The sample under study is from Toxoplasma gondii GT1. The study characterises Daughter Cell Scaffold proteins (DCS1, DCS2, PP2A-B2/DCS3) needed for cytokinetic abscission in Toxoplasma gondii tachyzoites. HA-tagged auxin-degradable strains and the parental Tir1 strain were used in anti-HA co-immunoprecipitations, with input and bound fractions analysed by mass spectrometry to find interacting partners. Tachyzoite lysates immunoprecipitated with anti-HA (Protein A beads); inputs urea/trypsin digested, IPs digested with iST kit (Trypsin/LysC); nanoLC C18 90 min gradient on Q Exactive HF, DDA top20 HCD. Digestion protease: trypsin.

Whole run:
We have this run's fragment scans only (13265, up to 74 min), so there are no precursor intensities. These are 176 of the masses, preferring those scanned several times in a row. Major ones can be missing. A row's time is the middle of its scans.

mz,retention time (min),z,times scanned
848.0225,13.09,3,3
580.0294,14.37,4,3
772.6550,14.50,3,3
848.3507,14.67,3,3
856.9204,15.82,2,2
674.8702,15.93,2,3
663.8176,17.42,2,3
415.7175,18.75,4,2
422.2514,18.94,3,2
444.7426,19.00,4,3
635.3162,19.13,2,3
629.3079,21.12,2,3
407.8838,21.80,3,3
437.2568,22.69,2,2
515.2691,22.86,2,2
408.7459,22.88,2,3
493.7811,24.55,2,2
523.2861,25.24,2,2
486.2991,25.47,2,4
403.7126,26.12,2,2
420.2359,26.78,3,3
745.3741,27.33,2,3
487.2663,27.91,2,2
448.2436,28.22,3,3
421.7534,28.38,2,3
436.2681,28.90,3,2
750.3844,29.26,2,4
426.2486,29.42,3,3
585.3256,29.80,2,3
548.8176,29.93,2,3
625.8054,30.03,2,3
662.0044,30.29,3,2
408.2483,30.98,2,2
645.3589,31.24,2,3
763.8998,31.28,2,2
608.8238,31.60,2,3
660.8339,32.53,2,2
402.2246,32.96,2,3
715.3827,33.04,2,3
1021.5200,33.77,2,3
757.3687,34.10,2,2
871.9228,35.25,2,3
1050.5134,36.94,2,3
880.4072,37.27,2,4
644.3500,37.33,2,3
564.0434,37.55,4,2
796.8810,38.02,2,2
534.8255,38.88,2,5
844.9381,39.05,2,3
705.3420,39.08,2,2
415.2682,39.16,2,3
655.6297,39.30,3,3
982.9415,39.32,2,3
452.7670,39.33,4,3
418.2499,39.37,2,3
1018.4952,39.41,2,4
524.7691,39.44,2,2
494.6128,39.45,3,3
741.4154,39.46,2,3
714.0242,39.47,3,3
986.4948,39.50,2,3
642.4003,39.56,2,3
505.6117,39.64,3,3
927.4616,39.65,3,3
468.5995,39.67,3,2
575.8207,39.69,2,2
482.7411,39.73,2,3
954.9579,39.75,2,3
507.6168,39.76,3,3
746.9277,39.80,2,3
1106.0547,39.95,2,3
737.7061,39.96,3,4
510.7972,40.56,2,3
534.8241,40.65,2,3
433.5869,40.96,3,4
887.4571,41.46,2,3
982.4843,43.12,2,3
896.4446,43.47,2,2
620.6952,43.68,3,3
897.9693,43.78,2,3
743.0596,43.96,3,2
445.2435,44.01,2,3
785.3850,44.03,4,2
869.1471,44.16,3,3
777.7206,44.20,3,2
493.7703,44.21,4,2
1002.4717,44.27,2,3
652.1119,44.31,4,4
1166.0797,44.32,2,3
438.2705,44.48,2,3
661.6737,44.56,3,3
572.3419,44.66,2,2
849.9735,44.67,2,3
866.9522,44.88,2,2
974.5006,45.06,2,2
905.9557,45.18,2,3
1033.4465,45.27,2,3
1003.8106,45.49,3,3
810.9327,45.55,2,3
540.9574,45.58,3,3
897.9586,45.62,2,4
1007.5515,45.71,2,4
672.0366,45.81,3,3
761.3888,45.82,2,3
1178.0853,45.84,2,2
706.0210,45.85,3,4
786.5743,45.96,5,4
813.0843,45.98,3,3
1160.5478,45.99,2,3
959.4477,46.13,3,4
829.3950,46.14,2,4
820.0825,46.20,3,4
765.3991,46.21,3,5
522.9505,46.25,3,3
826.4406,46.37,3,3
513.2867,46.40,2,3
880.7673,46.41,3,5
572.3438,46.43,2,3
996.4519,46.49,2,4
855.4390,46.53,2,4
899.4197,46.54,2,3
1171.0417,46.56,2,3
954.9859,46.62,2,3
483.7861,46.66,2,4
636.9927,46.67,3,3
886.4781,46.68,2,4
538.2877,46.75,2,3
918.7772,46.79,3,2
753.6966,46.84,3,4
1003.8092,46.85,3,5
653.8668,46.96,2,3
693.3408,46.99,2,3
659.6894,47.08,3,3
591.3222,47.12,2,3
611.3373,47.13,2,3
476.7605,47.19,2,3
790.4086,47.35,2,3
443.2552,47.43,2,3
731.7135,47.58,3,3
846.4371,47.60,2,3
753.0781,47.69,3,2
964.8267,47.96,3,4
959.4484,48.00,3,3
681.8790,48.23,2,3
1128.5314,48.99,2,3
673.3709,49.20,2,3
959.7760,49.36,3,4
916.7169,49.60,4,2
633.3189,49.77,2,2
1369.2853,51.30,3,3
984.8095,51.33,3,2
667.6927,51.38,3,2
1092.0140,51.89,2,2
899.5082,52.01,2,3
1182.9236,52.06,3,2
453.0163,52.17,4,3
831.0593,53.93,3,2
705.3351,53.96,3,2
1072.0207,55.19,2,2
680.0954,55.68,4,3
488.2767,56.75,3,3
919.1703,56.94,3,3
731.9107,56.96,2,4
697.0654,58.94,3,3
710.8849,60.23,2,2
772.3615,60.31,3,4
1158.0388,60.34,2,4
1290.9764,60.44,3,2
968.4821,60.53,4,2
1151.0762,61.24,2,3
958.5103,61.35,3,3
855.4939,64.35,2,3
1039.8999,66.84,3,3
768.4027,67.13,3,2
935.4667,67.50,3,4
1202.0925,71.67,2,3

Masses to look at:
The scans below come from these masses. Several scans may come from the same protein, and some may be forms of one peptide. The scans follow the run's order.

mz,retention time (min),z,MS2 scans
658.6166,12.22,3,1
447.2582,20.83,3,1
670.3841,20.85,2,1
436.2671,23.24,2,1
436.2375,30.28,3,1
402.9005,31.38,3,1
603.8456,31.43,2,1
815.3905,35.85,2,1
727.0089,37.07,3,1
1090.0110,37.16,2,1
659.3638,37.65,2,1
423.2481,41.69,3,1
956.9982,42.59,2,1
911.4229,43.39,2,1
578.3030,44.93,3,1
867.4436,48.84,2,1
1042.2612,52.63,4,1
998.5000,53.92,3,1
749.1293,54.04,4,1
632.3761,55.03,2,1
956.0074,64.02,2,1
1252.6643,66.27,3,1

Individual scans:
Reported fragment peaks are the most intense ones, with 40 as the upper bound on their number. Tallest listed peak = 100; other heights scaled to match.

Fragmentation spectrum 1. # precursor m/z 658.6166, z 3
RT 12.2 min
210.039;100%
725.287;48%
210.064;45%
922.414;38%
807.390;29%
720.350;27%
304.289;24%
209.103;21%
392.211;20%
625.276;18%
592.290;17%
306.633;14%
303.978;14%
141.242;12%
Suggested sequence: AHDSQGEPTEDSGAAESASK [fairly confident]
From: EF-hand domain-containing protein (TGGT1_230350, S7V2E0)
Peak labels:
210.039;100% <n/a>
725.287;48% <b7>
210.064;45% <n/a>
922.414;38% <y10>
807.390;29% <y9>
720.350;27% <y8>
304.289;24% <n/a>
209.103;21% <b2>
392.211;20% <y4>
625.276;18% <y13(2+)>
592.290;17% <y6>
306.633;14% <n/a>
303.978;14% <n/a>
141.242;12% <n/a>

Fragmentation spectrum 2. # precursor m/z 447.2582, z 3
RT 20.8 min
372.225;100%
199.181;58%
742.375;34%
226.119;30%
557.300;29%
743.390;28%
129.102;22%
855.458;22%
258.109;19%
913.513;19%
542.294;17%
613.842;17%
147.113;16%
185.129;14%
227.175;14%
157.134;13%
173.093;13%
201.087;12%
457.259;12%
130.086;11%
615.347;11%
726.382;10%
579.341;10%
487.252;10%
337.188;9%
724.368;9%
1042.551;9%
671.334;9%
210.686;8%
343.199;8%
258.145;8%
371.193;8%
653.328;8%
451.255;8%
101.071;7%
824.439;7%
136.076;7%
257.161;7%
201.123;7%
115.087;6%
Suggested sequence: ILAEGLQKDPQK [confident]
From: Adenosylhomocysteinase (TGGT1_225050, S7UW44)
Peak labels:
372.225;100% <y3>
199.181;58% <a2>
742.375;34% <n/a>
226.119;30% <internal-PQ>
557.300;29% <y10(2+)>
743.390;28% <n/a>
129.102;22% <y1-18>
855.458;22% <n/a>
258.109;19% <internal-AEG>
913.513;19% <y8>
542.294;17% <n/a>
613.842;17% <y11(2+)>
147.113;16% <y1>
185.129;14% <internal-LA>
227.175;14% <b2>
157.134;13% <internal-LA-28>
173.093;13% <internal-AE-28>
201.087;12% <internal-AE>
457.259;12% <y8(2+)>
130.086;11% <y1-17>
615.347;11% <y5>
726.382;10% <y6-17>
579.341;10% <n/a>
487.252;10% <y4>
337.188;9% <n/a>
724.368;9% <n/a>
1042.551;9% <y9>
671.334;9% <n/a>
210.686;8% <n/a>
343.199;8% <n/a>
258.145;8% <y2-17>
371.193;8% <internal-LAEG>
653.328;8% <n/a>
451.255;8% <n/a>
101.071;7% <immonium Q>
824.439;7% <n/a>
136.076;7% <n/a>
257.161;7% <y2-18>
201.123;7% <n/a>
115.087;6% <n/a>

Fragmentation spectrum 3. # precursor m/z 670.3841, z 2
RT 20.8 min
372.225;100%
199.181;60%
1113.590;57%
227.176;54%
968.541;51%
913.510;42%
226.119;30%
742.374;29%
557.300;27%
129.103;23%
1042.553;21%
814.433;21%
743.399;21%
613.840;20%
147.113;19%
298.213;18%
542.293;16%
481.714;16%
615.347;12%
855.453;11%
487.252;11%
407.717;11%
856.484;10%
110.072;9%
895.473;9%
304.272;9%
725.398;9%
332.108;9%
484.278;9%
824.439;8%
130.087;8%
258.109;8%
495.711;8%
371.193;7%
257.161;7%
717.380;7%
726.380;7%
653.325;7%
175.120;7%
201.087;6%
The same neutral mass as scan 2, in a different charge state and at about the same time. Shared peaks include that scan's y1, y3, y4, y5, y8, y9, y10(2+) and y11(2+).
Suggested sequence: ILAEGLQKDPQK [confident]
From: Adenosylhomocysteinase (TGGT1_225050, S7UW44)
Peak labels:
372.225;100% <y3>
199.181;60% <a2>
1113.590;57% <y10>
227.176;54% <b2>
968.541;51% <b9>
913.510;42% <y8>
226.119;30% <internal-PQ>
742.374;29% <n/a>
557.300;27% <y10(2+)>
129.103;23% <y1-18>
1042.553;21% <y9>
814.433;21% <n/a>
743.399;21% <y6>
613.840;20% <y11(2+)>
147.113;19% <y1>
298.213;18% <b3>
542.293;16% <n/a>
481.714;16% <n/a>
615.347;12% <y5>
855.453;11% <n/a>
487.252;11% <y4>
407.717;11% <n/a>
856.484;10% <y7>
110.072;9% <n/a>
895.473;9% <n/a>
304.272;9% <n/a>
725.398;9% <y6-18>
332.108;9% <n/a>
484.278;9% <b5>
824.439;8% <n/a>
130.087;8% <y1-17>
258.109;8% <internal-AEG>
495.711;8% <n/a>
371.193;7% <internal-LAEG>
257.161;7% <y2-18>
717.380;7% <n/a>
726.380;7% <y6-17>
653.325;7% <n/a>
175.120;7% <n/a>
201.087;6% <internal-AE>

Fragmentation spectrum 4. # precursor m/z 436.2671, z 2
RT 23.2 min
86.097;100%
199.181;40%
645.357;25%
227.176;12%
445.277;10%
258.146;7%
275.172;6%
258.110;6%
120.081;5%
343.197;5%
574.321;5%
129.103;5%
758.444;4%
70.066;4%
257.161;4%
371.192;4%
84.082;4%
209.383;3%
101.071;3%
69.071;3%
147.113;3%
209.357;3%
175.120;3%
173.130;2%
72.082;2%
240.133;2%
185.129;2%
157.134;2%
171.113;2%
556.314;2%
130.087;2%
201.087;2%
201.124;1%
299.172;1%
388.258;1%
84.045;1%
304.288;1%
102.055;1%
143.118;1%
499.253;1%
Compared with scan 2, this peptide measures about 468.23 Da lighter. Shared peaks include that scan's b2 and y1. Shifted by that mass: scan 2's y8 to 445.277 (y4 here), y9 to 574.321 (y5 here).
Suggested sequence: ILAEGLQK [confident]
From: Adenosylhomocysteinase (TGGT1_225050, S7UW44)
Peak labels:
86.097;100% <immonium L/I>
199.181;40% <a2>
645.357;25% <y6>
227.176;12% <b2>
445.277;10% <y4>
258.146;7% <y2-17>
275.172;6% <y2>
258.110;6% <internal-AEG>
120.081;5% <n/a>
343.197;5% <n/a>
574.321;5% <y5>
129.103;5% <y1-18>
758.444;4% <y7>
70.066;4% <n/a>
257.161;4% <y2-18>
371.192;4% <internal-LAEG>
84.082;4% <immonium K-17>
209.383;3% <n/a>
101.071;3% <immonium Q>
69.071;3% <n/a>
147.113;3% <y1>
209.357;3% <n/a>
175.120;3% <n/a>
173.130;2% <n/a>
72.082;2% <n/a>
240.133;2% <n/a>
185.129;2% <internal-LA>
157.134;2% <internal-LA-28>
171.113;2% <internal-GL>
556.314;2% <y5-18>
130.087;2% <y1-17>
201.087;2% <internal-AE>
201.124;1% <n/a>
299.172;1% <internal-GLQ>
388.258;1% <y3>
84.045;1% <immonium E-18>
304.288;1% <n/a>
102.055;1% <immonium E>
143.118;1% <internal-GL-28>
499.253;1% <n/a>

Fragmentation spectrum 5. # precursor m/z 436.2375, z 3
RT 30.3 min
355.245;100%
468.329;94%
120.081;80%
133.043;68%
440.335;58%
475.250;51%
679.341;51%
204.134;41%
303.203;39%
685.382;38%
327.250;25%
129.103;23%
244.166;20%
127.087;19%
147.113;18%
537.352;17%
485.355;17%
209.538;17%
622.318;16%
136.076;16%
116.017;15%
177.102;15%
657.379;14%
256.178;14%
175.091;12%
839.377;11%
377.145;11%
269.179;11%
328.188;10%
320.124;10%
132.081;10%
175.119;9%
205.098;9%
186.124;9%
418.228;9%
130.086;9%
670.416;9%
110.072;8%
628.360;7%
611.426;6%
Suggested sequence: RVVIC[+57.0215]GFGDVGK [confident]
From: Adenosylhomocysteinase (TGGT1_225050, S7UW44)
Peak labels:
355.245;100% <b3>
468.329;94% <b4>
120.081;80% <b2-17(2+)>
133.043;68% <immonium C(cam)>
440.335;58% <a4>
475.250;51% <y5>
679.341;51% <y7>
204.134;41% <y2>
303.203;39% <y3>
685.382;38% <b6>
327.250;25% <a3>
129.103;23% <y1-18>
244.166;20% <n/a>
127.087;19% <n/a>
147.113;18% <y1>
537.352;17% <n/a>
485.355;17% <n/a>
209.538;17% <n/a>
622.318;16% <y6>
136.076;16% <n/a>
116.017;15% <n/a>
177.102;15% <internal-GF-28>
657.379;14% <n/a>
256.178;14% <b2>
175.091;12% <n/a>
839.377;11% <y8>
377.145;11% <internal-GFGD>
269.179;11% <n/a>
328.188;10% <n/a>
320.124;10% <internal-FGD>
132.081;10% <n/a>
175.119;9% <n/a>
205.098;9% <internal-GF>
186.124;9% <y2-18>
418.228;9% <y4>
130.086;9% <y1-17>
670.416;9% <n/a>
110.072;8% <n/a>
628.360;7% <b5>
611.426;6% <n/a>

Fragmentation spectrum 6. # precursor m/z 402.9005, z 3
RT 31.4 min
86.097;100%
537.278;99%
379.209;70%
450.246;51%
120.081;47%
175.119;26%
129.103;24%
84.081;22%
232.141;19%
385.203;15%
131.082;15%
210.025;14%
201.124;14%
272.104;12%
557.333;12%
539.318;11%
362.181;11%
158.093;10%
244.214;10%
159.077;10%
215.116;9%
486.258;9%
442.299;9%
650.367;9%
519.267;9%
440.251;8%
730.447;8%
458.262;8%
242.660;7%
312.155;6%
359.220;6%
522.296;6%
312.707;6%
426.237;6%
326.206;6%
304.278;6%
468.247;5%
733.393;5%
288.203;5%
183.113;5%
Suggested sequence: VKDLTLSAFGR [confident]
From: Adenosylhomocysteinase (TGGT1_225050, S7UW44)
Peak labels:
86.097;100% <immonium L/I>
537.278;99% <y5>
379.209;70% <y3>
450.246;51% <y4>
120.081;47% <immonium F>
175.119;26% <y1>
129.103;24% <n/a>
84.081;22% <immonium K-17>
232.141;19% <y2>
385.203;15% <n/a>
131.082;15% <internal-SA-28>
210.025;14% <n/a>
201.124;14% <internal-LS>
272.104;12% <n/a>
557.333;12% <b5>
539.318;11% <b5-18>
362.181;11% <y3-17>
158.093;10% <y1-17>
244.214;10% <n/a>
159.077;10% <internal-SA>
215.116;9% <y2-17>
486.258;9% <n/a>
442.299;9% <n/a>
650.367;9% <y6>
519.267;9% <y5-18>
440.251;8% <n/a>
730.447;8% <n/a>
458.262;8% <internal-KDLT>
242.660;7% <n/a>
312.155;6% <n/a>
359.220;6% <n/a>
522.296;6% <n/a>
312.707;6% <n/a>
426.237;6% <n/a>
326.206;6% <n/a>
304.278;6% <n/a>
468.247;5% <n/a>
733.393;5% <y7-18>
288.203;5% <n/a>
183.113;5% <internal-LS-18>

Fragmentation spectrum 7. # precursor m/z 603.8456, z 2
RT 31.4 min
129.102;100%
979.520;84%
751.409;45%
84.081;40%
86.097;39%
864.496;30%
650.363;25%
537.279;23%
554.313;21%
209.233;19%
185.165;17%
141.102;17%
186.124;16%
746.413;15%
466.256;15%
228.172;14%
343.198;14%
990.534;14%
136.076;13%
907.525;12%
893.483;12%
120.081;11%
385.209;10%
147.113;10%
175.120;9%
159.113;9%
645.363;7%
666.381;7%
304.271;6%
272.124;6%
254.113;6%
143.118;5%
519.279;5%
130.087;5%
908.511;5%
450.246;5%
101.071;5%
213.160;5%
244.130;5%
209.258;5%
Same neutral mass as scan 6, in a different charge state and at about the same time. Shared peaks include scan 6's y1, y4, y5 and y6.
Suggested sequence: VKDLTLSAFGR [confident]
From: Adenosylhomocysteinase (TGGT1_225050, S7UW44)
Peak labels:
129.102;100% <n/a>
979.520;84% <y9>
751.409;45% <y7>
84.081;40% <immonium K-17>
86.097;39% <immonium L/I>
864.496;30% <y8>
650.363;25% <y6>
537.279;23% <y5>
554.313;21% <y10(2+)>
209.233;19% <n/a>
185.165;17% <n/a>
141.102;17% <n/a>
186.124;16% <n/a>
746.413;15% <n/a>
466.256;15% <n/a>
228.172;14% <b2>
343.198;14% <b3>
990.534;14% <n/a>
136.076;13% <n/a>
907.525;12% <n/a>
893.483;12% <n/a>
120.081;11% <immonium F>
385.209;10% <n/a>
147.113;10% <n/a>
175.120;9% <y1>
159.113;9% <n/a>
645.363;7% <n/a>
666.381;7% <n/a>
304.271;6% <n/a>
272.124;6% <n/a>
254.113;6% <n/a>
143.118;5% <n/a>
519.279;5% <n/a>
130.087;5% <n/a>
908.511;5% <n/a>
450.246;5% <y4>
101.071;5% <n/a>
213.160;5% <n/a>
244.130;5% <internal-KD>
209.258;5% <n/a>

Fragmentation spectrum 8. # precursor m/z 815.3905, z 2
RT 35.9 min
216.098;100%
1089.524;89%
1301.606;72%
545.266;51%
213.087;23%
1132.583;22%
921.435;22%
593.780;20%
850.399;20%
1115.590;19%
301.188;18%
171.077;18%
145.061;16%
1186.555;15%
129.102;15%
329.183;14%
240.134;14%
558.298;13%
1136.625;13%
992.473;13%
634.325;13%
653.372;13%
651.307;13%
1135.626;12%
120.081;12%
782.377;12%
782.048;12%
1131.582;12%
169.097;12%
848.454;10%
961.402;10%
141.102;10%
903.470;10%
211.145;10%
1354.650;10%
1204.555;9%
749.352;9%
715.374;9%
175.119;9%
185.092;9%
Suggested sequence: SGALPDPAATDNLEMK [confident]
From: Adenosylhomocysteinase (TGGT1_225050, S7UW44)
Peak labels:
216.098;100% <b3>
1089.524;89% <y10>
1301.606;72% <y12>
545.266;51% <y10(2+)>
213.087;23% <internal-PD>
1132.583;22% <n/a>
921.435;22% <y8>
593.780;20% <y11-18(2+)>
850.399;20% <y7>
1115.590;19% <n/a>
301.188;18% <a4>
171.077;18% <n/a>
145.061;16% <b2>
1186.555;15% <n/a>
129.102;15% <y1-18>
329.183;14% <b4>
240.134;14% <internal-PAA>
558.298;13% <n/a>
1136.625;13% <n/a>
992.473;13% <y9>
634.325;13% <y5>
653.372;13% <n/a>
651.307;13% <y12(2+)>
1135.626;12% <n/a>
120.081;12% <n/a>
782.377;12% <n/a>
782.048;12% <n/a>
1131.582;12% <n/a>
169.097;12% <internal-PA>
848.454;10% <n/a>
961.402;10% <n/a>
141.102;10% <internal-PA-28>
903.470;10% <n/a>
211.145;10% <internal-LP>
1354.650;10% <n/a>
1204.555;9% <y11>
749.352;9% <y6>
715.374;9% <n/a>
175.119;9% <n/a>
185.092;9% <internal-PD-28>

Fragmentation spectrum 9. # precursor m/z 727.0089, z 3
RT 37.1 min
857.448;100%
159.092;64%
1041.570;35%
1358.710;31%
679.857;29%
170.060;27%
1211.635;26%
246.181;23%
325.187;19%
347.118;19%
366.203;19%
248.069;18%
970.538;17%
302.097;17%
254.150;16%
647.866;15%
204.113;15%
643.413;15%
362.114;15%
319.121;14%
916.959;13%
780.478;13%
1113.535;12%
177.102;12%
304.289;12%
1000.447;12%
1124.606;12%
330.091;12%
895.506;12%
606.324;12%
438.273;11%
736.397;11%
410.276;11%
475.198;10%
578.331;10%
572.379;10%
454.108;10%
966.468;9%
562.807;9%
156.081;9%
Suggested sequence: WC[+57.0215]SC[+57.0215]NIFSTQDHAAAAIVK [confident]
From: Adenosylhomocysteinase (TGGT1_225050, S7UW44)
Peak labels:
857.448;100% <n/a>
159.092;64% <immonium W>
1041.570;35% <n/a>
1358.710;31% <y13>
679.857;29% <y13(2+)>
170.060;27% <n/a>
1211.635;26% <y12>
246.181;23% <y2>
325.187;19% <n/a>
347.118;19% <b2>
366.203;19% <n/a>
248.069;18% <internal-C[+57.0215]S>
970.538;17% <n/a>
302.097;17% <n/a>
254.150;16% <n/a>
647.866;15% <n/a>
204.113;15% <n/a>
643.413;15% <y7>
362.114;15% <internal-SC[+57.0215]N>
319.121;14% <a2>
916.959;13% <y17(2+)>
780.478;13% <y8>
1113.535;12% <n/a>
177.102;12% <n/a>
304.289;12% <n/a>
1000.447;12% <n/a>
1124.606;12% <y11>
330.091;12% <n/a>
895.506;12% <y9>
606.324;12% <y12(2+)>
438.273;11% <n/a>
736.397;11% <y14(2+)>
410.276;11% <n/a>
475.198;10% <internal-SC[+57.0215]NI>
578.331;10% <n/a>
572.379;10% <y6>
454.108;10% <n/a>
966.468;9% <n/a>
562.807;9% <y11(2+)>
156.081;9% <n/a>

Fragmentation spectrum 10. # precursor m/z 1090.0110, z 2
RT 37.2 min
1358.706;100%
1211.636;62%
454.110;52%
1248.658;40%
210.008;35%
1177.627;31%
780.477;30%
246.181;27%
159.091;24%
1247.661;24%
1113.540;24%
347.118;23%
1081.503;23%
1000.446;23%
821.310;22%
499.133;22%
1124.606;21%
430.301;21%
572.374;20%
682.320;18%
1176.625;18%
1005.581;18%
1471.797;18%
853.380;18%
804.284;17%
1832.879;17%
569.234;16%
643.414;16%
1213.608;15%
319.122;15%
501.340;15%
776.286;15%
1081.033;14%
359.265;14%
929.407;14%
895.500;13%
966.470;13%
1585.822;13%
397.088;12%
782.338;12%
The same neutral mass as scan 9, at another charge and at about the same time. The peaks in common include scan 9's y2, y6, y7, y8, y9, y11, y12 and y13.
Suggested sequence: WC[+57.0215]SC[+57.0215]NIFSTQDHAAAAIVK [confident]
From: Adenosylhomocysteinase (TGGT1_225050, S7UW44)
Peak labels:
1358.706;100% <y13>
1211.636;62% <y12>
454.110;52% <n/a>
1248.658;40% <n/a>
210.008;35% <n/a>
1177.627;31% <n/a>
780.477;30% <y8>
246.181;27% <y2>
159.091;24% <immonium W>
1247.661;24% <n/a>
1113.540;24% <n/a>
347.118;23% <b2>
1081.503;23% <precursor-17(2+)>
1000.446;23% <n/a>
821.310;22% <b6>
499.133;22% <n/a>
1124.606;21% <y11>
430.301;21% <y4>
572.374;20% <y6>
682.320;18% <n/a>
1176.625;18% <n/a>
1005.581;18% <n/a>
1471.797;18% <y14>
853.380;18% <n/a>
804.284;17% <b6-17>
1832.879;17% <y17>
569.234;16% <n/a>
643.414;16% <y7>
1213.608;15% <n/a>
319.122;15% <a2>
501.340;15% <y5>
776.286;15% <n/a>
1081.033;14% <n/a>
359.265;14% <y3>
929.407;14% <n/a>
895.500;13% <y9>
966.470;13% <n/a>
1585.822;13% <y15>
397.088;12% <n/a>
782.338;12% <n/a>

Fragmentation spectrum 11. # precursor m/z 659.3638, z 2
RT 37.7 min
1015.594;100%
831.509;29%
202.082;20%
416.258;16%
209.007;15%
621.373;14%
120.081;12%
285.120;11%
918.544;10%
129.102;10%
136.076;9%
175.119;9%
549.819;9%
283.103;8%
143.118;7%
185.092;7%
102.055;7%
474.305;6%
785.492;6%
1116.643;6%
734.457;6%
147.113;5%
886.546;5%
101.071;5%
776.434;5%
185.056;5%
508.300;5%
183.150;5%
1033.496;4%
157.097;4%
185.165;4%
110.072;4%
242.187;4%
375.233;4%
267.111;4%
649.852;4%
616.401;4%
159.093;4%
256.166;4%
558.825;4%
Suggested sequence: NSTPSPLFVVTR [confident]
From: Tetratricopeptide repeat-containing protein (TGGT1_223710, S7UW94)
Peak labels:
1015.594;100% <y9>
831.509;29% <y7>
202.082;20% <b2>
416.258;16% <y7(2+)>
209.007;15% <n/a>
621.373;14% <y5>
120.081;12% <immonium F>
285.120;11% <b3-18>
918.544;10% <y8>
129.102;10% <n/a>
136.076;9% <n/a>
175.119;9% <y1>
549.819;9% <y10-18(2+)>
283.103;8% <n/a>
143.118;7% <n/a>
185.092;7% <internal-PS>
102.055;7% <n/a>
474.305;6% <y4>
785.492;6% <n/a>
1116.643;6% <y10>
734.457;6% <y6>
147.113;5% <n/a>
886.546;5% <n/a>
101.071;5% <n/a>
776.434;5% <n/a>
185.056;5% <b2-17>
508.300;5% <y9(2+)>
183.150;5% <n/a>
1033.496;4% <n/a>
157.097;4% <internal-PS-28>
185.165;4% <n/a>
110.072;4% <n/a>
242.187;4% <n/a>
375.233;4% <y3>
267.111;4% <n/a>
649.852;4% <n/a>
616.401;4% <n/a>
159.093;4% <n/a>
256.166;4% <n/a>
558.825;4% <y10(2+)>

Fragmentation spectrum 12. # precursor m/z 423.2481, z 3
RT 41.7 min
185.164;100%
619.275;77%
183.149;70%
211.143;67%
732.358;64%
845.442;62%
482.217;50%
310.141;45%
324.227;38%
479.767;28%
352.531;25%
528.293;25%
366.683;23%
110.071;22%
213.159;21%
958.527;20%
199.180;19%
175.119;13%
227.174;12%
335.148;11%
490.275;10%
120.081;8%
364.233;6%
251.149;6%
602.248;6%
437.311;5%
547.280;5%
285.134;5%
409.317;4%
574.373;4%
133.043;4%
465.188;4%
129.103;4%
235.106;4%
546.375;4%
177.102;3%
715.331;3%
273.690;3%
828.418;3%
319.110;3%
Suggested sequence: LVPLLLHFC[+57.0215]R [confident]
From: Tetratricopeptide repeat-containing protein (TGGT1_223710, S7UW94)
Peak labels:
185.164;100% <a2>
619.275;77% <y4>
183.149;70% <internal-PL-28>
211.143;67% <internal-PL>
732.358;64% <y5>
845.442;62% <y6>
482.217;50% <y3>
310.141;45% <y4(2+)>
324.227;38% <internal-PLL>
479.767;28% <y7(2+)>
352.531;25% <y8(3+)>
528.293;25% <y8(2+)>
366.683;23% <y5(2+)>
110.071;22% <immonium H>
213.159;21% <b2>
958.527;20% <y7>
199.180;19% <internal-LL-28>
175.119;13% <y1>
227.174;12% <internal-LL>
335.148;11% <y2>
490.275;10% <n/a>
120.081;8% <immonium F>
364.233;6% <internal-LLH>
251.149;6% <internal-LH>
602.248;6% <y4-17>
437.311;5% <internal-PLLL>
547.280;5% <n/a>
285.134;5% <internal-HF>
409.317;4% <n/a>
574.373;4% <internal-PLLLH>
133.043;4% <immonium C(cam)>
465.188;4% <y3-17>
129.103;4% <n/a>
235.106;4% <n/a>
546.375;4% <n/a>
177.102;3% <n/a>
715.331;3% <y5-17>
273.690;3% <n/a>
828.418;3% <y6-17>
319.110;3% <n/a>

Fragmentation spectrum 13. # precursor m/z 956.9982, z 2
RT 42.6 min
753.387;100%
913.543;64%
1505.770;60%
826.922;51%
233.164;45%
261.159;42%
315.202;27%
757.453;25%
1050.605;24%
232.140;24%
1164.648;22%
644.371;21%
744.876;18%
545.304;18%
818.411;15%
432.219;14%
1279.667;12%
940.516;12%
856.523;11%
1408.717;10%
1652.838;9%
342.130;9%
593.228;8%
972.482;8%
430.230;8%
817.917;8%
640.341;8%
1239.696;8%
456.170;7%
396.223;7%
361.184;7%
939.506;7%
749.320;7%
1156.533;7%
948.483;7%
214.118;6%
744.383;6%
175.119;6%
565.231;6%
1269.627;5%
Suggested sequence: FIFPEDNHGVIVLAEGR [confident]
From: Adenosylhomocysteinase (TGGT1_225050, S7UW44)
Peak labels:
753.387;100% <y14(2+)>
913.543;64% <y9>
1505.770;60% <y14>
826.922;51% <y15(2+)>
233.164;45% <a2>
261.159;42% <b2>
315.202;27% <n/a>
757.453;25% <y7>
1050.605;24% <y10>
232.140;24% <y2>
1164.648;22% <y11>
644.371;21% <y6>
744.876;18% <y14-17(2+)>
545.304;18% <y5>
818.411;15% <y15-17(2+)>
432.219;14% <y4>
1279.667;12% <y12>
940.516;12% <n/a>
856.523;11% <y8>
1408.717;10% <y13>
1652.838;9% <y15>
342.130;9% <internal-PED>
593.228;8% <internal-PEDNH>
972.482;8% <n/a>
430.230;8% <n/a>
817.917;8% <y15-18(2+)>
640.341;8% <y12(2+)>
1239.696;8% <n/a>
456.170;7% <internal-PEDN>
396.223;7% <n/a>
361.184;7% <y3>
939.506;7% <n/a>
749.320;7% <n/a>
1156.533;7% <b10>
948.483;7% <precursor-17(2+)>
214.118;6% <n/a>
744.383;6% <y14-18(2+)>
175.119;6% <y1>
565.231;6% <n/a>
1269.627;5% <b11>

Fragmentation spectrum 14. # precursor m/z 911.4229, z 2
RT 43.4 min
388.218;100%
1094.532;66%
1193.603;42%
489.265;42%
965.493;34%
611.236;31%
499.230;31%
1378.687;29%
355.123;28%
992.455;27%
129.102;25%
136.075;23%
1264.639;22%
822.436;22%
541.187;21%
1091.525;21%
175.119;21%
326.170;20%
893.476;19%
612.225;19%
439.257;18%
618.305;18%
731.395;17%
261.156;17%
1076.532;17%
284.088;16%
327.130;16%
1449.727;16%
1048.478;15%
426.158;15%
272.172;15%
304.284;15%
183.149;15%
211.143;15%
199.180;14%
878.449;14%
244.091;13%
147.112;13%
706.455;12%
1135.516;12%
Suggested sequence: EDGAANAVESFLETPGSK [fairly confident]
From: Tetratricopeptide repeat-containing protein (TGGT1_223710, S7UW94)
Peak labels:
388.218;100% <y4>
1094.532;66% <y10>
1193.603;42% <y11>
489.265;42% <y5>
965.493;34% <y9>
611.236;31% <b7-18>
499.230;31% <n/a>
1378.687;29% <y13>
355.123;28% <b4-18>
992.455;27% <n/a>
129.102;25% <y1-18>
136.075;23% <n/a>
1264.639;22% <y12>
822.436;22% <n/a>
541.187;21% <b6-17>
1091.525;21% <n/a>
175.119;21% <n/a>
326.170;20% <n/a>
893.476;19% <n/a>
612.225;19% <b7-17>
439.257;18% <n/a>
618.305;18% <y6>
731.395;17% <y7>
261.156;17% <n/a>
1076.532;17% <y10-18>
284.088;16% <b3-18>
327.130;16% <n/a>
1449.727;16% <y14>
1048.478;15% <n/a>
426.158;15% <b5-18>
272.172;15% <n/a>
304.284;15% <n/a>
183.149;15% <n/a>
211.143;15% <n/a>
199.180;14% <n/a>
878.449;14% <y8>
244.091;13% <internal-DGA>
147.112;13% <y1>
706.455;12% <n/a>
1135.516;12% <n/a>

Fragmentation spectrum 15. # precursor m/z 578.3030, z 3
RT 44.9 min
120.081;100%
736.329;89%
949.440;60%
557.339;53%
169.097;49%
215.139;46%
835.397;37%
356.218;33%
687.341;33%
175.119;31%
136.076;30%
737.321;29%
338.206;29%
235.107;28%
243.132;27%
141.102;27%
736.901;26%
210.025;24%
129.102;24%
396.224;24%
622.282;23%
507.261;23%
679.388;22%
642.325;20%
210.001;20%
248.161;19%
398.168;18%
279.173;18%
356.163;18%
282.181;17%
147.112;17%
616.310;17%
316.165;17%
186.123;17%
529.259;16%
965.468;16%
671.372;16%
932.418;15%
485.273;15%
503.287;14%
Suggested sequence: ELLFPAINVNDC[+57.0215]VTK [confident]
From: Adenosylhomocysteinase (TGGT1_225050, S7UW44)
Peak labels:
120.081;100% <immonium F>
736.329;89% <y6>
949.440;60% <y8>
557.339;53% <n/a>
169.097;49% <internal-PA>
215.139;46% <a2>
835.397;37% <y7>
356.218;33% <b3>
687.341;33% <n/a>
175.119;31% <n/a>
136.076;30% <n/a>
737.321;29% <n/a>
338.206;29% <b3-18>
235.107;28% <n/a>
243.132;27% <b2>
141.102;27% <internal-PA-28>
736.901;26% <n/a>
210.025;24% <n/a>
129.102;24% <y1-18>
396.224;24% <internal-PAIN>
622.282;23% <y5>
507.261;23% <y4>
679.388;22% <n/a>
642.325;20% <n/a>
210.001;20% <n/a>
248.161;19% <y2>
398.168;18% <n/a>
279.173;18% <n/a>
356.163;18% <n/a>
282.181;17% <internal-PAI>
147.112;17% <y1>
616.310;17% <n/a>
316.165;17% <internal-FPA>
186.123;17% <n/a>
529.259;16% <n/a>
965.468;16% <n/a>
671.372;16% <b6>
932.418;15% <y8-17>
485.273;15% <b4-18>
503.287;14% <b4>

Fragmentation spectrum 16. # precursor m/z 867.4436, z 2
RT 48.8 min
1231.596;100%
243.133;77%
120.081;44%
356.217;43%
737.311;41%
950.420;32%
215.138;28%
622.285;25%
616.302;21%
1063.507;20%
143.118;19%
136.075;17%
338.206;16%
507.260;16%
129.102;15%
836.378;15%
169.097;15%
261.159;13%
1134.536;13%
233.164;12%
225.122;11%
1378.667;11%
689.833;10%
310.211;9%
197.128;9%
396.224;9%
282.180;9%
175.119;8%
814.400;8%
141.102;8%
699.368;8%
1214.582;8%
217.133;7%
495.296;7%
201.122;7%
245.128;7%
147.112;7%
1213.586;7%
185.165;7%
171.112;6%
Compared with scan 15, this peptide measures about 0.99 Da heavier. The peaks in common include that scan's b2, b3, y1, y4 and y5. Shifted by that mass: scan 15's y6 to 737.311, y7 to 836.378, y8 to 950.420.
Suggested sequence: ELLFPAINVN[+0.9840]DC[+57.0215]VTK [confident]
From: Adenosylhomocysteinase (TGGT1_225050, S7UW44)
Peak labels:
1231.596;100% <y11>
243.133;77% <b2>
120.081;44% <immonium F>
356.217;43% <b3>
737.311;41% <y6>
950.420;32% <y8>
215.138;28% <a2>
622.285;25% <y5>
616.302;21% <y11(2+)>
1063.507;20% <y9>
143.118;19% <n/a>
136.075;17% <n/a>
338.206;16% <b3-18>
507.260;16% <y4>
129.102;15% <y1-18>
836.378;15% <y7>
169.097;15% <internal-PA>
261.159;13% <internal-LF>
1134.536;13% <y10>
233.164;12% <internal-LF-28>
225.122;11% <b2-18>
1378.667;11% <y12>
689.833;10% <y12(2+)>
310.211;9% <n/a>
197.128;9% <n/a>
396.224;9% <internal-PAIN>
282.180;9% <internal-PAI>
175.119;8% <n/a>
814.400;8% <n/a>
141.102;8% <internal-PA-28>
699.368;8% <n/a>
1214.582;8% <y11-18+i>
217.133;7% <internal-FP-28>
495.296;7% <n/a>
201.122;7% <internal-VT>
245.128;7% <internal-FP>
147.112;7% <y1>
1213.586;7% <y11-18>
185.165;7% <n/a>
171.112;6% <n/a>

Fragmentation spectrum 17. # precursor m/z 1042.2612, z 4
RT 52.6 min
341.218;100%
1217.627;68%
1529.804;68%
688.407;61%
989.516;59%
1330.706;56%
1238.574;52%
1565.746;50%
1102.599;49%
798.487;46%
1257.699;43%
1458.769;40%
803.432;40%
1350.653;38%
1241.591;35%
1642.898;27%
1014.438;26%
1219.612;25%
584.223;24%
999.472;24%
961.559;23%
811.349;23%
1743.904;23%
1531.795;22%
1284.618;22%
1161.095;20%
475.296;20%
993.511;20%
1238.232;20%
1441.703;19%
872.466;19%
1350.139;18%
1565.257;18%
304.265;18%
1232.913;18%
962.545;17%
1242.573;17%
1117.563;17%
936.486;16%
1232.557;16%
Suggested sequence: LLNLGC[+57.0215]ATGHPSFVMSC[+57.0215]SFTNQTLAQLDLWDNVATKR [confident]
From: Adenosylhomocysteinase (TGGT1_225050, S7UW44)
Peak labels:
341.218;100% <b3>
1217.627;68% <y10>
1529.804;68% <y13>
688.407;61% <y6>
989.516;59% <y8>
1330.706;56% <y11>
1238.574;52% <y33(3+)+i>
1565.746;50% <y27(2+)+i>
1102.599;49% <y9>
798.487;46% <n/a>
1257.699;43% <n/a>
1458.769;40% <y12>
803.432;40% <y7>
1350.653;38% <b13-18>
1241.591;35% <n/a>
1642.898;27% <y14>
1014.438;26% <n/a>
1219.612;25% <n/a>
584.223;24% <n/a>
999.472;24% <n/a>
961.559;23% <n/a>
811.349;23% <n/a>
1743.904;23% <y15>
1531.795;22% <n/a>
1284.618;22% <y22(2+)>
1161.095;20% <y20(2+)>
475.296;20% <y4>
993.511;20% <y17(2+)>
1238.232;20% <y33(3+)>
1441.703;19% <n/a>
872.466;19% <y15(2+)>
1350.139;18% <y23(2+)>
1565.257;18% <y27(2+)>
304.265;18% <n/a>
1232.913;18% <n/a>
962.545;17% <n/a>
1242.573;17% <n/a>
1117.563;17% <y19(2+)>
936.486;16% <y16(2+)>
1232.557;16% <n/a>

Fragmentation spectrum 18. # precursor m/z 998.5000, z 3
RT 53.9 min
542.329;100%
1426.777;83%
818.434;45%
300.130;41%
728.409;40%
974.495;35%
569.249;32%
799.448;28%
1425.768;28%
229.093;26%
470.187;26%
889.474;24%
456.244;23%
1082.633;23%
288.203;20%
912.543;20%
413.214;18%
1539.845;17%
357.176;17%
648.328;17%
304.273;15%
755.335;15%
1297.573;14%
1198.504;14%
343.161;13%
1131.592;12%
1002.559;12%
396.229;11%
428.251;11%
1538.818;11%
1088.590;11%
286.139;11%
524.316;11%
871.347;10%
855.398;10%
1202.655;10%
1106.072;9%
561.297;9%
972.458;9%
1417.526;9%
Suggested sequence: NNAIVGNIGHFDNEVDMAGLLAWPGIQK [fairly confident]
From: Adenosylhomocysteinase (TGGT1_225050, S7UW44)
Peak labels:
542.329;100% <y5>
1426.777;83% <n/a>
818.434;45% <n/a>
300.130;41% <b3>
728.409;40% <y6>
974.495;35% <n/a>
569.249;32% <n/a>
799.448;28% <y7>
1425.768;28% <n/a>
229.093;26% <b2>
470.187;26% <n/a>
889.474;24% <n/a>
456.244;23% <n/a>
1082.633;23% <y10>
288.203;20% <n/a>
912.543;20% <n/a>
413.214;18% <b4>
1539.845;17% <n/a>
357.176;17% <n/a>
648.328;17% <n/a>
304.273;15% <n/a>
755.335;15% <n/a>
1297.573;14% <n/a>
1198.504;14% <n/a>
343.161;13% <internal-NEV>
1131.592;12% <n/a>
1002.559;12% <n/a>
396.229;11% <n/a>
428.251;11% <y4-17>
1538.818;11% <n/a>
1088.590;11% <n/a>
286.139;11% <n/a>
524.316;11% <n/a>
871.347;10% <n/a>
855.398;10% <b16(2+)>
1202.655;10% <n/a>
1106.072;9% <n/a>
561.297;9% <n/a>
972.458;9% <n/a>
1417.526;9% <n/a>

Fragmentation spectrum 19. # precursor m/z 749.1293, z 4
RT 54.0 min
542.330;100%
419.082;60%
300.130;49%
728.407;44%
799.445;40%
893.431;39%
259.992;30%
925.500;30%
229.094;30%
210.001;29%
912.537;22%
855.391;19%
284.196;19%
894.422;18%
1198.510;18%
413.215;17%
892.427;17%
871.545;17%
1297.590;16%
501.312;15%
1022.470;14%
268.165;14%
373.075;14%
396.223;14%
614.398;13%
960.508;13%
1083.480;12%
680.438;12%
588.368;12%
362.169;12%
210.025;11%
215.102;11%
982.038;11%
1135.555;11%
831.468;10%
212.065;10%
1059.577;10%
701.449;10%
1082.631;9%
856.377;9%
Same neutral mass as scan 18, at another charge and at about the same time. The peaks in common include scan 18's b2, b3, b4, b16(2+), y5, y6, y7 and y10.
Suggested sequence: NNAIVGNIGHFDNEVDMAGLLAWPGIQK [fairly confident]
From: Adenosylhomocysteinase (TGGT1_225050, S7UW44)
Peak labels:
542.330;100% <y5>
419.082;60% <n/a>
300.130;49% <b3>
728.407;44% <y6>
799.445;40% <y7>
893.431;39% <n/a>
259.992;30% <n/a>
925.500;30% <n/a>
229.094;30% <b2>
210.001;29% <n/a>
912.537;22% <y8>
855.391;19% <b16(2+)>
284.196;19% <internal-AIV>
894.422;18% <n/a>
1198.510;18% <n/a>
413.215;17% <b4>
892.427;17% <n/a>
871.545;17% <n/a>
1297.590;16% <n/a>
501.312;15% <n/a>
1022.470;14% <n/a>
268.165;14% <internal-PGI>
373.075;14% <n/a>
396.223;14% <internal-PGIQ>
614.398;13% <n/a>
960.508;13% <y27(3+)>
1083.480;12% <n/a>
680.438;12% <n/a>
588.368;12% <n/a>
362.169;12% <n/a>
210.025;11% <n/a>
215.102;11% <internal-VD>
982.038;11% <n/a>
1135.555;11% <n/a>
831.468;10% <n/a>
212.065;10% <b2-17>
1059.577;10% <n/a>
701.449;10% <n/a>
1082.631;9% <y10>
856.377;9% <n/a>

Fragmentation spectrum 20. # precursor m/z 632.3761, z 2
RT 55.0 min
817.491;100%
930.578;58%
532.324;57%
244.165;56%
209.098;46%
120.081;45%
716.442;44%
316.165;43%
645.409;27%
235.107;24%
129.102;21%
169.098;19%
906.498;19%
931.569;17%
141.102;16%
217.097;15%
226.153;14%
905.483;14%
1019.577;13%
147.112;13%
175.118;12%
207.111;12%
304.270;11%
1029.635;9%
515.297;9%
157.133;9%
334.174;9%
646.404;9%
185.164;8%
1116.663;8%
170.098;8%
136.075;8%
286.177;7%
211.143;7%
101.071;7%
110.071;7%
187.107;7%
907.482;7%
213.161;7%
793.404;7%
Suggested sequence: FSVLTALPLFR [confident]
From: Lon protease homolog (TGGT1_308580, S7US17)
Peak labels:
817.491;100% <y7>
930.578;58% <y8>
532.324;57% <y4>
244.165;56% <n/a>
209.098;46% <n/a>
120.081;45% <immonium F>
716.442;44% <y6>
316.165;43% <b3-18>
645.409;27% <y5>
235.107;24% <b2>
129.102;21% <n/a>
169.098;19% <internal-SV-18>
906.498;19% <n/a>
931.569;17% <n/a>
141.102;16% <n/a>
217.097;15% <b2-18>
226.153;14% <n/a>
905.483;14% <n/a>
1019.577;13% <n/a>
147.112;13% <n/a>
175.118;12% <y1>
207.111;12% <a2>
304.270;11% <n/a>
1029.635;9% <y9>
515.297;9% <y4-17>
157.133;9% <n/a>
334.174;9% <b3>
646.404;9% <n/a>
185.164;8% <internal-VL-28>
1116.663;8% <y10>
170.098;8% <n/a>
136.075;8% <n/a>
286.177;7% <internal-LTA>
211.143;7% <internal-LP>
101.071;7% <n/a>
110.071;7% <n/a>
187.107;7% <internal-SV>
907.482;7% <n/a>
213.161;7% <internal-VL>
793.404;7% <n/a>

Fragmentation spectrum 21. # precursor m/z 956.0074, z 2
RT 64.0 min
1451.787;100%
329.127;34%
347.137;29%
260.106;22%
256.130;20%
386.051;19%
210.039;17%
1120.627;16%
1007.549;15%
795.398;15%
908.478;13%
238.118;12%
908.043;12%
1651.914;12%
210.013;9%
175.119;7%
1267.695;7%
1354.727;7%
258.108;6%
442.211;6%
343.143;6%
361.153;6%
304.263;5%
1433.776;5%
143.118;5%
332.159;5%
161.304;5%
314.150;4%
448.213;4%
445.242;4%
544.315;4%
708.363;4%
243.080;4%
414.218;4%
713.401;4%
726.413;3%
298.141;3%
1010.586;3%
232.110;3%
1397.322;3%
Suggested sequence: VC[+57.0215]SLPSFLVLSFLTGDR [confident]
From: Tetratricopeptide repeat-containing protein (TGGT1_223710, S7UW94)
Peak labels:
1451.787;100% <y13>
329.127;34% <b3-18>
347.137;29% <b3>
260.106;22% <b2>
256.130;20% <n/a>
386.051;19% <n/a>
210.039;17% <n/a>
1120.627;16% <y10>
1007.549;15% <y9>
795.398;15% <y7>
908.478;13% <y8>
238.118;12% <n/a>
908.043;12% <n/a>
1651.914;12% <y15>
210.013;9% <n/a>
175.119;7% <y1>
1267.695;7% <y11>
1354.727;7% <y12>
258.108;6% <n/a>
442.211;6% <b4-18>
343.143;6% <internal-C[+57.0215]SL-18>
361.153;6% <internal-C[+57.0215]SL>
304.263;5% <n/a>
1433.776;5% <y13-18>
143.118;5% <n/a>
332.159;5% <internal-PSF>
161.304;5% <n/a>
314.150;4% <internal-PSF-18>
448.213;4% <y4>
445.242;4% <internal-LPSF>
544.315;4% <internal-PSFLV>
708.363;4% <y6>
243.080;4% <n/a>
414.218;4% <n/a>
713.401;4% <n/a>
726.413;3% <n/a>
298.141;3% <n/a>
1010.586;3% <n/a>
232.110;3% <a2>
1397.322;3% <n/a>

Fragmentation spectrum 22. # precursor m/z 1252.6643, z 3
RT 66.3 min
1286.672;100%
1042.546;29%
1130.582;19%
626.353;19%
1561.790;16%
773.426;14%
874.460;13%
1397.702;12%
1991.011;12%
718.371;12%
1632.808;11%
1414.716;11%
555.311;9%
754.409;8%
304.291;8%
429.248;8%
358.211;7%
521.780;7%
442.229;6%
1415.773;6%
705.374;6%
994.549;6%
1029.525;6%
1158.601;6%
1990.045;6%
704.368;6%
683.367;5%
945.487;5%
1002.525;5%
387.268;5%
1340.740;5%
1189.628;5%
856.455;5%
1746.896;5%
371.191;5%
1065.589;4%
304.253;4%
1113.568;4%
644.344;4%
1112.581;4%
Suggested sequence: AAVEALAFTQQPITPDLPFLAFQPFPAGVSEDVLR [confident]
From: Tetratricopeptide repeat-containing protein (TGGT1_223710, S7UW94)
Peak labels:
1286.672;100% <y12>
1042.546;29% <y10>
1130.582;19% <b11>
626.353;19% <b7>
1561.790;16% <y14>
773.426;14% <b8>
874.460;13% <b9>
1397.702;12% <y13-17>
1991.011;12% <n/a>
718.371;12% <y6>
1632.808;11% <y15>
1414.716;11% <y13>
555.311;9% <b6>
754.409;8% <n/a>
304.291;8% <n/a>
429.248;8% <internal-PFLA>
358.211;7% <internal-LPF>
521.780;7% <y10(2+)>
442.229;6% <b5>
1415.773;6% <n/a>
705.374;6% <n/a>
994.549;6% <n/a>
1029.525;6% <n/a>
1158.601;6% <n/a>
1990.045;6% <y18>
704.368;6% <n/a>
683.367;5% <n/a>
945.487;5% <y9>
1002.525;5% <b10>
387.268;5% <y3>
1340.740;5% <b13>
1189.628;5% <y11>
856.455;5% <b9-18>
1746.896;5% <n/a>
371.191;5% <b4>
1065.589;4% <n/a>
304.253;4% <n/a>
1113.568;4% <b11-17>
644.344;4% <n/a>
1112.581;4% <b11-18>

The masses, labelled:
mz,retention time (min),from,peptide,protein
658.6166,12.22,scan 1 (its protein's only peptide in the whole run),AHDSQGEPTEDSGAAESASK,EF-hand domain-containing protein (S7V2E0) (rests on one peptide)
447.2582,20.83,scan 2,ILAEGLQKDPQK,Adenosylhomocysteinase (S7UW44)
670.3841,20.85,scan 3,ILAEGLQKDPQK,Adenosylhomocysteinase (S7UW44)
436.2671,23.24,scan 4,ILAEGLQK,Adenosylhomocysteinase (S7UW44)
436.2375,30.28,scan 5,RVVIC[+57.0215]GFGDVGK,Adenosylhomocysteinase (S7UW44)
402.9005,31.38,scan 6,VKDLTLSAFGR,Adenosylhomocysteinase (S7UW44)
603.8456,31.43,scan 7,VKDLTLSAFGR,Adenosylhomocysteinase (S7UW44)
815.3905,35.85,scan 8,SGALPDPAATDNLEMK,Adenosylhomocysteinase (S7UW44)
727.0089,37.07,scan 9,WC[+57.0215]SC[+57.0215]NIFSTQDHAAAAIVK,Adenosylhomocysteinase (S7UW44)
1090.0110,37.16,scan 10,WC[+57.0215]SC[+57.0215]NIFSTQDHAAAAIVK,Adenosylhomocysteinase (S7UW44)
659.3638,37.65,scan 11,NSTPSPLFVVTR,Tetratricopeptide repeat-containing protein (S7UW94)
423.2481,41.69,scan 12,LVPLLLHFC[+57.0215]R,Tetratricopeptide repeat-containing protein (S7UW94)
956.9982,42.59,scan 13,FIFPEDNHGVIVLAEGR,Adenosylhomocysteinase (S7UW44)
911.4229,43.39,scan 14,EDGAANAVESFLETPGSK,Tetratricopeptide repeat-containing protein (S7UW94)
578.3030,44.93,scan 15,ELLFPAINVNDC[+57.0215]VTK,Adenosylhomocysteinase (S7UW44)
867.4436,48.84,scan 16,ELLFPAINVN[+0.9840]DC[+57.0215]VTK,Adenosylhomocysteinase (S7UW44)
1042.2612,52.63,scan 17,LLNLGC[+57.0215]ATGHPSFVMSC[+57.0215]SFTNQTLAQLDLWDNVATKR,Adenosylhomocysteinase (S7UW44)
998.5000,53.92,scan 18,NNAIVGNIGHFDNEVDMAGLLAWPGIQK,Adenosylhomocysteinase (S7UW44)
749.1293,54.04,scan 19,NNAIVGNIGHFDNEVDMAGLLAWPGIQK,Adenosylhomocysteinase (S7UW44)
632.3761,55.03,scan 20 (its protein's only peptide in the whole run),FSVLTALPLFR,Lon protease homolog (S7US17) (rests on one peptide)
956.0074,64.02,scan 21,VC[+57.0215]SLPSFLVLSFLTGDR,Tetratricopeptide repeat-containing protein (S7UW94)
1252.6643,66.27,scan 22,AAVEALAFTQQPITPDLPFLAFQPFPAGVSEDVLR,Tetratricopeptide repeat-containing protein (S7UW94)

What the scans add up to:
- Scans 2, 3, 4, 5, 6, 7, 8, 9, 10, 13, 15, 16, 17, 18 and 19: 10 peptides of Adenosylhomocysteinase (TGGT1_225050, S7UW44). These scans cover residues 118-128, 185-203, 263-278, 283-294, 324-338, 367-378, 444-471 and 481-534 of its 588 residues.
- Scans 11, 12, 14, 21 and 22: 5 peptides of Tetratricopeptide repeat-containing protein (TGGT1_223710, S7UW94). These scans cover residues 352-363, 387-403, 478-495, 817-826 and 884-918 of its 964 residues.